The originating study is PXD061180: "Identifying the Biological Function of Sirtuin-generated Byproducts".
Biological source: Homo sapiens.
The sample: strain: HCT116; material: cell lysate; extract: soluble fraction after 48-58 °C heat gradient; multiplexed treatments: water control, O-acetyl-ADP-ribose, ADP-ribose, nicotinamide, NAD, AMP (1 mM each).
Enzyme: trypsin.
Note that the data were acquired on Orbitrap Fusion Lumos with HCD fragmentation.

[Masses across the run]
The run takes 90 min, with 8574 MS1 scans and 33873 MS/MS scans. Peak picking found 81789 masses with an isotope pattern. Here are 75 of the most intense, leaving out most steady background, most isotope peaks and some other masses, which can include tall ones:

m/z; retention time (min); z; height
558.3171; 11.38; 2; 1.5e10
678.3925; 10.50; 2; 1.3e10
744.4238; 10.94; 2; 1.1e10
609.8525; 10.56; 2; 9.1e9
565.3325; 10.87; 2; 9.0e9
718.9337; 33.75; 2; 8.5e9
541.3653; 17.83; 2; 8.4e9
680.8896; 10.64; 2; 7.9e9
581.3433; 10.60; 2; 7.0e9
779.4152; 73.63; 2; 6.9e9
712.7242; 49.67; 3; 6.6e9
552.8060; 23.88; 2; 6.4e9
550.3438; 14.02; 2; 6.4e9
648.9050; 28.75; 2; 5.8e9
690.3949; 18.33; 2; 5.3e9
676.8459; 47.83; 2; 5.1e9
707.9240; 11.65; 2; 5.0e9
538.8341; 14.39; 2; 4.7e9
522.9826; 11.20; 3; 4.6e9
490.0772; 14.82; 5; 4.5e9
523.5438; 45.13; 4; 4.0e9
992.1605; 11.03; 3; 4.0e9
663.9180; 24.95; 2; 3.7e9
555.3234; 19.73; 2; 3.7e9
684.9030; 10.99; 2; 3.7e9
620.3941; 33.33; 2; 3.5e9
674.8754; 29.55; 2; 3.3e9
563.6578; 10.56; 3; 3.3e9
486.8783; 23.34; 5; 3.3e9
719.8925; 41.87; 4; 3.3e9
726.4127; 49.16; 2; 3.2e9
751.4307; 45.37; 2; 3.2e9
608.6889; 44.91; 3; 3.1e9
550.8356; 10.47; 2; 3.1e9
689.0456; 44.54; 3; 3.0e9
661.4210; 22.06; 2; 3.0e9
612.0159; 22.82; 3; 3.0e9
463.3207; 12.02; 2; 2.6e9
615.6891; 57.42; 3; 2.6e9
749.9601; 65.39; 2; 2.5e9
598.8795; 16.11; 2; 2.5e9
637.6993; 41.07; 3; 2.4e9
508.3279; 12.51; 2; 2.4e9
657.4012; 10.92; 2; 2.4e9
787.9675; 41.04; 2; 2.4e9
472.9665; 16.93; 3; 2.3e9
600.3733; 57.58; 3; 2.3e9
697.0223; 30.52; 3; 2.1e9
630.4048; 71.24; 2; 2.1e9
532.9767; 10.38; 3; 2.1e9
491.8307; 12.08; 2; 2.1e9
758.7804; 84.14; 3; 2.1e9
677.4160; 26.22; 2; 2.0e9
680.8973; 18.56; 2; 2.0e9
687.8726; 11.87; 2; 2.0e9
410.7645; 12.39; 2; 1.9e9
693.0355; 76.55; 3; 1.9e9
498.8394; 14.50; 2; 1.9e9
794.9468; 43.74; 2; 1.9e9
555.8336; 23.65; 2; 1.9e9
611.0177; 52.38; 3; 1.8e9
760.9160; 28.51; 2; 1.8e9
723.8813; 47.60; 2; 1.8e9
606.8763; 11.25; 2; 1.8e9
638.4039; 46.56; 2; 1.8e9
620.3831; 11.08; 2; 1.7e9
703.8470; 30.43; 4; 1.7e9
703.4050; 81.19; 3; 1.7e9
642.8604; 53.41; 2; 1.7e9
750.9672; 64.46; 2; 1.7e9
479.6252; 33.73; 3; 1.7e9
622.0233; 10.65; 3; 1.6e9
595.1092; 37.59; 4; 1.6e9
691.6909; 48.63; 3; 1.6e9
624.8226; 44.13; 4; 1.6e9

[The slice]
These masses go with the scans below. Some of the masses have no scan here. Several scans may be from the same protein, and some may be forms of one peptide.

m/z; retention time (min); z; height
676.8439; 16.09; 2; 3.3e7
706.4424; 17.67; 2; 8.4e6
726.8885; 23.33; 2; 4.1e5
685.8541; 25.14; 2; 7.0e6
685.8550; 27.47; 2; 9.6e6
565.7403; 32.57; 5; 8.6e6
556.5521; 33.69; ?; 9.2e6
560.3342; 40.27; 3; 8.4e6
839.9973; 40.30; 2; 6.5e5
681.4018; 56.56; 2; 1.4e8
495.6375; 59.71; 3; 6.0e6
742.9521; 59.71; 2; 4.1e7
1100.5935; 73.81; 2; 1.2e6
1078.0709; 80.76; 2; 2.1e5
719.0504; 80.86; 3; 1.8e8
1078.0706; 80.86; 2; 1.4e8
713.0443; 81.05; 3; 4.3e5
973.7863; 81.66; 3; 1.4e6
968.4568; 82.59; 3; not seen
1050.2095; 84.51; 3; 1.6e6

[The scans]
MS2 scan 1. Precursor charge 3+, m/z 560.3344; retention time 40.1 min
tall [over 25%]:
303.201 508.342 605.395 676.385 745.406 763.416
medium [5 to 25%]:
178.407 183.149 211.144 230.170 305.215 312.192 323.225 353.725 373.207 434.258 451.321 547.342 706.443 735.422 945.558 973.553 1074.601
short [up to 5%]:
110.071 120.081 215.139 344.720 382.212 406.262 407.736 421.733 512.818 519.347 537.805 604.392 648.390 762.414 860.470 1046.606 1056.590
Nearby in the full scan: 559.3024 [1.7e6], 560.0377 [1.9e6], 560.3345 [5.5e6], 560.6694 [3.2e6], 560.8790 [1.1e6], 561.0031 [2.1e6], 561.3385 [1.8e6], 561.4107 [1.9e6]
Peak assignments:
y(3)	605.395
b(4)	763.416
y(3)^2+	303.201
y(2)	508.342
b(4)-H2O	745.406
b(3)	676.385
y(1)	451.321
b(6)	973.553
b(2)	547.342
b(1)	434.258
y(4)	706.443
internal PLT	312.192
internal PL-CO	183.149
internal PL	211.144
a(4)	735.422
y(4)^2+	353.725
b(7)	1074.601
a(6)	945.558
whole tag	305.215
b(7)-H2O	1056.590
a(3)	648.390
internal LT	215.139
a(1)	406.262
a(2)	519.347
b(5)	860.470
a(7)	1046.606
y(4)-H2O^2+	344.720
Ranked matches:
* [TMTpro]-ELESPLTPGK[TMTpro] [0.99]
Source protein: Zinc finger protein 609 (ZNF609, O15014)

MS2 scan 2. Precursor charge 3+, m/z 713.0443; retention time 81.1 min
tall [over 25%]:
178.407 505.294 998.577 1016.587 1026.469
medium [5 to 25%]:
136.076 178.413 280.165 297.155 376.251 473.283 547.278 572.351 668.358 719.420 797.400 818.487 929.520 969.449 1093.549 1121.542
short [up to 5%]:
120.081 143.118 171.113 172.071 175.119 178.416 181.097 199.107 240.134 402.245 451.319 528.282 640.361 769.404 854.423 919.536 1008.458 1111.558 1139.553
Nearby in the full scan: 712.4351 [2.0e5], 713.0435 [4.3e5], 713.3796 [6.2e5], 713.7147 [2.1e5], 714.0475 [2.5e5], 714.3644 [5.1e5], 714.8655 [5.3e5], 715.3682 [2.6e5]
Peak assignments:
y(10)	998.577
b(7)	1026.469
b(2)	505.294
b(3)	668.358
b(4)	797.400
y(7)	719.420
b(1)	376.251
y(5)	473.283
imm Y	136.076
y(6)	572.351
b(6)	969.449
b(8)-H2O	1121.542
internal PT[Dehydrated]V	280.165
y(8)	818.487
b(7)-H2O	1008.458
internal PT[Dehydrated]	181.097
imm F	120.081
b(8)	1139.553
a(8)	1111.558
b(5)	854.423
internal GI	171.113
y(4)	402.245
y(1)	175.119
a(3)	640.361
a(4)	769.404
internal GI-CO	143.118
Ranked matches:
* [TMTpro]-AEYEGDGIPT[Dehydrated]VFVAVAGR [0.50]
Source protein: Bifunctional phosphoribosylaminoimidazole carboxylase/phosphoribosylaminoimidazole succinocarboxamide synthetase (PAICS, P22234), if the peptide is right

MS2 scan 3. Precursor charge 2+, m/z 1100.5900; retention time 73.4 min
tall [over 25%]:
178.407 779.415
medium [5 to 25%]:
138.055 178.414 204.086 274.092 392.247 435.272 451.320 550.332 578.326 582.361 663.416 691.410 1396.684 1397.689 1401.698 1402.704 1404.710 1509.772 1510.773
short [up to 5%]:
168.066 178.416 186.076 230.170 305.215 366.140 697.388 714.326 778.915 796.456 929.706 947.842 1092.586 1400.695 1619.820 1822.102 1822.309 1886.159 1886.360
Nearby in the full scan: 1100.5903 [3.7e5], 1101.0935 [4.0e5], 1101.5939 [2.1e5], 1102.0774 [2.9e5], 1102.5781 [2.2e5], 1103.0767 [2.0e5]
Peak assignments:
b(3)	691.410
y(10) isotope	1510.773
b(2)	578.326
y(1)	451.320
y(10)	1509.772
y(2)	582.361
a(3)	663.416
b(1)	392.247
a(2)	550.332
y(3)	697.388
y(4)	796.456
whole tag	305.215
internal PQNC[Carbamidomethyl]TL	714.326
Ranked matches:
* [TMTpro]-SWLPQNC[Carbamidomethyl]TLVDMK[TMTpro] [0.99]
Source protein: Bifunctional phosphoribosylaminoimidazole carboxylase/phosphoribosylaminoimidazole succinocarboxamide synthetase (PAICS, P22234)

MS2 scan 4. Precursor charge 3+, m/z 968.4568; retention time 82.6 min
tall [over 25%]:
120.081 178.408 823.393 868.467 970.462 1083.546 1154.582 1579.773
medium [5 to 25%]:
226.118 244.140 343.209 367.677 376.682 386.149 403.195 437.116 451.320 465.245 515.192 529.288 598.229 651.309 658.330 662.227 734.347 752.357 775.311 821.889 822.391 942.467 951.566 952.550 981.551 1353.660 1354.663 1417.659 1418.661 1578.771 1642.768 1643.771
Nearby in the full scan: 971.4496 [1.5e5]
Peak assignments:
b(6)	970.462
b(5)	823.393
b(8)	1154.582
b(7)	1083.546
imm F	120.081
b(4)	752.357
b(3)	651.309
internal PQC[Carbamidomethyl]EM[Oxidation]	662.227
internal PQC[Carbamidomethyl]	386.149
internal PQC[Carbamidomethyl]E	515.192
a(6)	942.467
b(4)-H2O	734.347
internal PQC[Carbamidomethyl]EM[Oxidation]I	775.311
internal C[Carbamidomethyl]EM[Oxidation]	437.116
b(1)	465.245
Ranked matches:
* [TMTpro]-C[Carbamidomethyl]GETAFIAPQC[Carbamidomethyl]EM[Oxidation]IPIEW[Oxidation]VC[Carbamidomethyl]R [0.30]
Source protein: Bifunctional phosphoribosylaminoimidazole carboxylase/phosphoribosylaminoimidazole succinocarboxamide synthetase (PAICS, P22234), if the peptide is right

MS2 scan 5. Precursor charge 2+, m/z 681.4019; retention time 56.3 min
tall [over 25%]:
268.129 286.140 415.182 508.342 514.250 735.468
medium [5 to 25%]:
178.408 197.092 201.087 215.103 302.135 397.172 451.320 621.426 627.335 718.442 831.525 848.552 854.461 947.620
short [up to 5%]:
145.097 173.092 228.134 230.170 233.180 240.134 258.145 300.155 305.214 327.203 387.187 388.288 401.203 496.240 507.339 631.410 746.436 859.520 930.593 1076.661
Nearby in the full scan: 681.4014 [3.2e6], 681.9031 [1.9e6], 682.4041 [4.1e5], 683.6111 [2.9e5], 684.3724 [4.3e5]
Peak assignments:
y(2)	508.342
b(4)	415.182
b(5)	514.250
b(3)	286.140
b(3)-H2O	268.129
y(4)	735.468
y(5)	848.552
y(3)	621.426
internal TAE	302.135
y(1)	451.320
b(4)-H2O	397.172
b(2)-H2O	197.092
internal AE	201.087
b(2)	215.103
y(5)-NH3	831.525
b(6)	627.335
y(4)-NH3	718.442
y(6)	947.620
b(8)	854.461
internal TA	173.092
whole tag	305.214
internal LN	228.134
internal TAEV	401.203
internal AEV	300.155
y(6)-NH3	930.593
b(5)-H2O	496.240
internal VLN	327.203
a(3)	258.145
y(7)	1076.661
internal TA-CO	145.097
a(4)	387.187
Ranked matches:
* [Acetyl]-ATAEVLNIGK[TMTpro] [0.99]
Source protein: Bifunctional phosphoribosylaminoimidazole carboxylase/phosphoribosylaminoimidazole succinocarboxamide synthetase (PAICS, P22234)

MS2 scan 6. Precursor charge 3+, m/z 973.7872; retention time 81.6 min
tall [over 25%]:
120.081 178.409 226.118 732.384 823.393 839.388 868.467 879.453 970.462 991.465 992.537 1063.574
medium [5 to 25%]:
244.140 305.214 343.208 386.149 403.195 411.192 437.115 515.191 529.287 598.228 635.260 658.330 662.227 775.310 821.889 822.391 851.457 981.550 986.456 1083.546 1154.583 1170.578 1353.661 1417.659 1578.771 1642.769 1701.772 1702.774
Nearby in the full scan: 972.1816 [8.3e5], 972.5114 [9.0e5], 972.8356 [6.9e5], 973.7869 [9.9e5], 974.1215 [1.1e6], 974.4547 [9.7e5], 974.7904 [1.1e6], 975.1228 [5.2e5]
Peak assignments:
y(7)	991.465
imm F	120.081
b(6)	970.462
b(5)	823.393
b(8)	1154.583
b(7)	1083.546
y(13)-CH4SO isotope	1702.774
whole tag	305.214
y(13)-CH4SO	1701.772
y(4)-NH3	635.260
Ranked matches:
* [TMTpro]-C[Carbamidomethyl]GETAFIAPQC[Carbamidomethyl]EM[Oxidation]IPIEW[Dioxidation]VC[Carbamidomethyl]R [0.35]
Source protein: Bifunctional phosphoribosylaminoimidazole carboxylase/phosphoribosylaminoimidazole succinocarboxamide synthetase (PAICS, P22234), if the peptide is right

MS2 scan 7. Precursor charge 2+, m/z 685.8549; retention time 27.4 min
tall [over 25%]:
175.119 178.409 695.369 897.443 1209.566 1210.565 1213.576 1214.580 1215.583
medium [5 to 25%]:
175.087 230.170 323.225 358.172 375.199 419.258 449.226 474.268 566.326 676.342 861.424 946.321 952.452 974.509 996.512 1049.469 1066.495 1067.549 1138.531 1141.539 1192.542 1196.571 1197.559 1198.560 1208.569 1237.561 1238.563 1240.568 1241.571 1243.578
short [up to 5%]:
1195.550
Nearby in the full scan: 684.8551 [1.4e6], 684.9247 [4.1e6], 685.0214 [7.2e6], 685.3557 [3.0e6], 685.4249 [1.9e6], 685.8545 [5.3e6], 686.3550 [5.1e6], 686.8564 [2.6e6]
Peak assignments:
b(3)	695.369
y(1)	175.119
b(4)	897.443
y(5)	676.342
b(5)	996.512
y(7)	952.452
b(6)	1067.549
b(1)	419.258
b(2)	566.326
y(3)-NH3	358.172
y(4)	474.268
y(3)	375.199
Ranked matches:
* [TMTpro]-NFEW[Oxidation]VAER [0.90]
Source protein: Bifunctional phosphoribosylaminoimidazole carboxylase/phosphoribosylaminoimidazole succinocarboxamide synthetase (PAICS, P22234)

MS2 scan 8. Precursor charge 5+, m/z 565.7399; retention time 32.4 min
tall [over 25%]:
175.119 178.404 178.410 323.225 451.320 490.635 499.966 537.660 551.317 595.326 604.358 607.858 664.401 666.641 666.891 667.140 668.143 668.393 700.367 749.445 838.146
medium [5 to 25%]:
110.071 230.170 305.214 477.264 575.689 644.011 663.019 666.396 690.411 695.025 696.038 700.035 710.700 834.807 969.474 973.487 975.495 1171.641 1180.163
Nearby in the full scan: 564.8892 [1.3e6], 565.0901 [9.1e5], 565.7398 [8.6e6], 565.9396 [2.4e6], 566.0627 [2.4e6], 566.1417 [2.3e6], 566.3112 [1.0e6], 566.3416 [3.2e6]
Peak assignments: none
Ranked matches: no reliable match

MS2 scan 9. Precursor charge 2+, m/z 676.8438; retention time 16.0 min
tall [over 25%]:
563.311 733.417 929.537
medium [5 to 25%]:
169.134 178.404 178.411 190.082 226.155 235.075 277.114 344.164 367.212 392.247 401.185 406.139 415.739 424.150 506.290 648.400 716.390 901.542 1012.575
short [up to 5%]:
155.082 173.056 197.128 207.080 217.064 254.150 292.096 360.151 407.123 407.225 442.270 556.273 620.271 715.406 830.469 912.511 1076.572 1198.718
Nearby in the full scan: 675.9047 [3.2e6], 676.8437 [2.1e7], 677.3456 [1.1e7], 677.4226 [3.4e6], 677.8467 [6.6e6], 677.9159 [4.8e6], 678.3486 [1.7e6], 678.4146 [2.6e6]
Peak assignments:
b(5)	733.417
b(7)	929.537
b(3)	563.311
a(7)	901.542
internal M[Oxidation]S	235.075
internal PV-CO	169.134
y(4)	424.150
internal PVM[Oxidation]	344.164
b(5)-NH3	716.390
y(3)	277.114
y(4)-H2O	406.139
b(2)	506.290
internal GPVM[Oxidation]	401.185
y(2)	190.082
b(1)	392.247
b(8)-CH4SO	1012.575
b(6)	830.469
internal M[Oxidation]SG	292.096
internal GPV	254.150
b(8)	1076.572
y(6)	620.271
internal M[Oxidation]S-CO	207.080
y(2)-NH3	173.056
internal PV	197.128
y(4)-CH4SO	360.151
internal GP	155.082
b(7)-NH3	912.511
internal M[Oxidation]S-H2O	217.064
y(6)-CH4SO	556.273
y(4)-NH3	407.123
b(5)-H2O	715.406
Ranked matches:
* [TMTpro]-SNGLGPVM[Oxidation]SGN [0.99]
Source protein: Bifunctional phosphoribosylaminoimidazole carboxylase/phosphoribosylaminoimidazole succinocarboxamide synthetase (PAICS, P22234)

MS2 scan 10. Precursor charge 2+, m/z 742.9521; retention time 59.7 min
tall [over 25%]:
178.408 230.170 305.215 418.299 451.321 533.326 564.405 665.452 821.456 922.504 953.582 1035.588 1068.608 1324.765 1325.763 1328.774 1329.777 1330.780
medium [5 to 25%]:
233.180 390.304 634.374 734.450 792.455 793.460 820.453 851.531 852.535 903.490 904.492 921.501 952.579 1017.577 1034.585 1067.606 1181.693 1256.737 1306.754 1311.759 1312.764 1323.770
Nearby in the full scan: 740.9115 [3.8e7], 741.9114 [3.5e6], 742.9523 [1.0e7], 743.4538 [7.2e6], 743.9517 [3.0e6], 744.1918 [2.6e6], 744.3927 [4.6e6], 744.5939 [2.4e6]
Peak assignments:
y(1)	451.321
b(2)	533.326
y(3)	665.452
b(1)	418.299
y(2)	564.405
whole tag	305.215
b(3)	634.374
y(5)	952.579
b(5)	921.501
b(4)	820.453
a(1)	390.304
y(4)	851.531
a(4)	792.455
b(6)	1034.585
y(6)	1067.606
b(5)-H2O	903.490
Ranked matches:
* [TMTpro]-LDTWTLK[TMTpro] [0.99]
Source protein: Myocyte-specific enhancer factor 2D (MEF2D, Q14814)

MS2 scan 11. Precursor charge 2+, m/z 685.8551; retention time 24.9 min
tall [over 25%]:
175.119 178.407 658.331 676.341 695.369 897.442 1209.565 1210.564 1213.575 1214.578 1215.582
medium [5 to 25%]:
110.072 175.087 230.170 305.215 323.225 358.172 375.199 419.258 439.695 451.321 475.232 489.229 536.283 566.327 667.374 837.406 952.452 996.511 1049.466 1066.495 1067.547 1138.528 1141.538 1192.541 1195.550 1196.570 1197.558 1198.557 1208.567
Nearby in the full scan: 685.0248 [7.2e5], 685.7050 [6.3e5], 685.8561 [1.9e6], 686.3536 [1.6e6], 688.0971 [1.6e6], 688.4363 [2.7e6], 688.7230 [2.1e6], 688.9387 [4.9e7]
The same precursor as scan 7, but 2 min earlier. The peaks in common include scan 7's b(3), b(4), b(5), b(6), y(1), y(3), y(5) and y(7).
Peak assignments:
y(1)	175.119
b(3)	695.369
y(5)-H2O	658.331
y(5)	676.341
b(4)	897.442
b(1)	419.258
b(2)	566.327
b(5)	996.511
y(7)	952.452
y(3)-NH3	358.172
whole tag	305.215
a(3)	667.374
y(3)	375.199
b(6)	1067.547
Ranked matches:
* [TMTpro]-NFEW[Oxidation]VAER [0.90]
Source protein: Bifunctional phosphoribosylaminoimidazole carboxylase/phosphoribosylaminoimidazole succinocarboxamide synthetase (PAICS, P22234)

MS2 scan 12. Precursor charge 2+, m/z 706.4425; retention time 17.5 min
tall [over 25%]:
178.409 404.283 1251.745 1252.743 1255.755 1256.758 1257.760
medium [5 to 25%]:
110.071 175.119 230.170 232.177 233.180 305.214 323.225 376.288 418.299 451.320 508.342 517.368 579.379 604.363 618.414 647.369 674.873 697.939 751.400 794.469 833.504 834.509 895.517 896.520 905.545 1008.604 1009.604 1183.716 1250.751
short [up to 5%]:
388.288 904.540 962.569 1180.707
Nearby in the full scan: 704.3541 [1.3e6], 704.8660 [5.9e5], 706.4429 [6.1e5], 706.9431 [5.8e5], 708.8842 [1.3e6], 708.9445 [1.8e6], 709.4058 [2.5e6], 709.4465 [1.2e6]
Peak assignments:
b(1)	404.283
whole tag	305.214
b(2)	517.368
y(2)	508.342
y(1)	451.320
y(3)	579.379
a(1)	376.288
y(6)	895.517
y(5)	794.469
y(7)	1008.604
b(3)	618.414
b(5)	833.504
b(6)	904.540
Ranked matches:
* [TMTpro]-VITSQAGK[TMTpro] [0.99]
Source protein: Myocyte-specific enhancer factor 2D (MEF2D, Q14814)

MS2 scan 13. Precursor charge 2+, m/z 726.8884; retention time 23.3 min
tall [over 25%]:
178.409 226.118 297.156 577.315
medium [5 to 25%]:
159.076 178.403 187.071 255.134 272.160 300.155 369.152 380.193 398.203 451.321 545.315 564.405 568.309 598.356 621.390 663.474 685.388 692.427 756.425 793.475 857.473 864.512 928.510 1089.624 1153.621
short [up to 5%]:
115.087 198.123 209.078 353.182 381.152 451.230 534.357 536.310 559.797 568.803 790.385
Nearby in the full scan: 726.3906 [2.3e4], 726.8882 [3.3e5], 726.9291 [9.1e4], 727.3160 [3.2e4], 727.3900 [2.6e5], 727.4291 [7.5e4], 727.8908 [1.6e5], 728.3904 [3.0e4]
Peak assignments: none
Ranked matches: no reliable match

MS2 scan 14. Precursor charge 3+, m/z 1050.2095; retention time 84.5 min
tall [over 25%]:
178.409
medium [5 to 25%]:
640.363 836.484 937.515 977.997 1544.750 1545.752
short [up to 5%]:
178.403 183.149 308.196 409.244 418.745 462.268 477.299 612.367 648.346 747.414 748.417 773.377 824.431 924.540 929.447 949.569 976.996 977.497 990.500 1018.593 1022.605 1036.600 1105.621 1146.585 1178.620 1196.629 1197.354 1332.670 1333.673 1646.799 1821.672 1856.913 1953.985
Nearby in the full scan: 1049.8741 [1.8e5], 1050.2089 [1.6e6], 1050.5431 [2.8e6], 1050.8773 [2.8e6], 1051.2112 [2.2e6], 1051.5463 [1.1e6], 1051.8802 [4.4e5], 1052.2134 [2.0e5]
Peak assignments:
b(3)	640.363
y(13) isotope	1545.752
b(5)	836.484
y(13)	1544.750
internal PPLT	409.244
b(6)	949.569
b(8)	1196.629
b(2)	477.299
b(8)-H2O	1178.620
y(11) isotope	1333.673
y(11)	1332.670
internal PPL	308.196
y(4)	462.268
b(7)	1036.600
y(10)	1146.585
y(17)^2+	976.996
y(5)	648.346
y(6)	747.414
a(3)	612.367
y(8)	990.500
b(7)-H2O	1018.593
Ranked matches:
* [TMTpro]-TAYPVISC[Carbamidomethyl]PPLTPDWGVQDVWSSLR [0.99]
Source protein: Bifunctional phosphoribosylaminoimidazole carboxylase/phosphoribosylaminoimidazole succinocarboxamide synthetase (PAICS, P22234)

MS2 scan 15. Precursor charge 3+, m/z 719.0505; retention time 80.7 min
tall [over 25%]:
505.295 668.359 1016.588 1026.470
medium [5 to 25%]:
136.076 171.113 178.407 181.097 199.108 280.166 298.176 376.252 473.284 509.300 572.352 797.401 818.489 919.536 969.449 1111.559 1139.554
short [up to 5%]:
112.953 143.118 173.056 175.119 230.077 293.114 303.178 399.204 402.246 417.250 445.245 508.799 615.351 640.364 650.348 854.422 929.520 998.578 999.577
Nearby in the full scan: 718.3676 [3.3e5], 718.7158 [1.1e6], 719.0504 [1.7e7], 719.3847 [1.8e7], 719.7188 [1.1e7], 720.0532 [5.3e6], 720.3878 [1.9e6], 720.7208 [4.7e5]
Peak assignments:
y(10)	1016.588
b(7)	1026.470
b(2)	505.295
b(3)	668.359
b(6)	969.449
b(4)	797.401
y(8)	818.489
b(8)	1139.554
y(5)	473.284
y(6)	572.352
y(9)	919.536
internal PT-H2O	181.097
internal PTV-H2O	280.166
a(8)	1111.559
b(1)	376.252
internal PT	199.108
internal GI	171.113
imm Y	136.076
internal PTV	298.176
y(10)^2+ isotope	509.300
internal PTVF	445.245
y(4)	402.246
internal VFVA	417.250
y(10)^2+	508.799
y(10)-H2O isotope	999.577
y(10)-H2O	998.578
y(3)	303.178
internal GDG	230.077
internal PTVFVA	615.351
internal GD	173.056
b(5)	854.422
internal GI-CO	143.118
b(3)-H2O	650.348
y(1)	175.119
a(3)	640.364
internal EY	293.114
Ranked matches:
* [TMTpro]-AEYEGDGIPTVFVAVAGR [0.99]
Source protein: Bifunctional phosphoribosylaminoimidazole carboxylase/phosphoribosylaminoimidazole succinocarboxamide synthetase (PAICS, P22234)

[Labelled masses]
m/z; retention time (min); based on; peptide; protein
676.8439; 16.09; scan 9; [TMTpro]-SNGLGPVM[Oxidation]SGN; PAICS
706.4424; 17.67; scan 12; [TMTpro]-VITSQAGK[TMTpro]; MEF2D
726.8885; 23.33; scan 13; unknown; -
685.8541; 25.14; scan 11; [TMTpro]-NFEW[Oxidation]VAER; PAICS
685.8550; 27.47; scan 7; [TMTpro]-NFEW[Oxidation]VAER; PAICS
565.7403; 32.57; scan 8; unknown; -
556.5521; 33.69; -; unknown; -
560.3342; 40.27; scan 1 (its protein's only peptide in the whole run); [TMTpro]-ELESPLTPGK[TMTpro]; ZNF609 (rests on one peptide)
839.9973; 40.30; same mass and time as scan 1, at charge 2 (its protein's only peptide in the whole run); [TMTpro]-ELESPLTPGK[TMTpro]; ZNF609 (rests on one peptide)
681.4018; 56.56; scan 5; [Acetyl]-ATAEVLNIGK[TMTpro]; PAICS
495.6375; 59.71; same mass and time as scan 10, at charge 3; [TMTpro]-LDTWTLK[TMTpro]; MEF2D
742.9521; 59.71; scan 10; [TMTpro]-LDTWTLK[TMTpro]; MEF2D
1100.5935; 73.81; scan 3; [TMTpro]-SWLPQNC[Carbamidomethyl]TLVDMK[TMTpro]; PAICS
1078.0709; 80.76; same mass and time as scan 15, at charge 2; [TMTpro]-AEYEGDGIPTVFVAVAGR; PAICS
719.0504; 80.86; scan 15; [TMTpro]-AEYEGDGIPTVFVAVAGR; PAICS
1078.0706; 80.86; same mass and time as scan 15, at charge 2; [TMTpro]-AEYEGDGIPTVFVAVAGR; PAICS
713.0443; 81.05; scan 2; [TMTpro]-AEYEGDGIPT[Dehydrated]VFVAVAGR (only a guess); PAICS, if the peptide is right
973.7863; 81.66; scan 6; [TMTpro]-C[Carbamidomethyl]GETAFIAPQC[Carbamidomethyl]EM[Oxidation]IPIEW[Dioxidation]VC[Carbamidomethyl]R (only a guess); PAICS, if the peptide is right
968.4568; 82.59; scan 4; [TMTpro]-C[Carbamidomethyl]GETAFIAPQC[Carbamidomethyl]EM[Oxidation]IPIEW[Oxidation]VC[Carbamidomethyl]R (only a guess); PAICS, if the peptide is right
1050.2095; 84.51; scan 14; [TMTpro]-TAYPVISC[Carbamidomethyl]PPLTPDWGVQDVWSSLR; PAICS

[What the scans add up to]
- Scans 3, 5, 7, 9, 11, 14 and 15: 6 peptides of Bifunctional phosphoribosylaminoimidazole carboxylase/phosphoribosylaminoimidazole succinocarboxamide synthetase (PAICS, P22234). These scans cover residues 2-11, 179-191, 248-255 and 314-367 of its 425 residues. Scans 2, 4 and 6 may belong here too.
- Scans 10 and 12: 2 peptides of Myocyte-specific enhancer factor 2D (MEF2D, Q14814). These scans cover residues 272-279 and 515-521 of its 521 residues.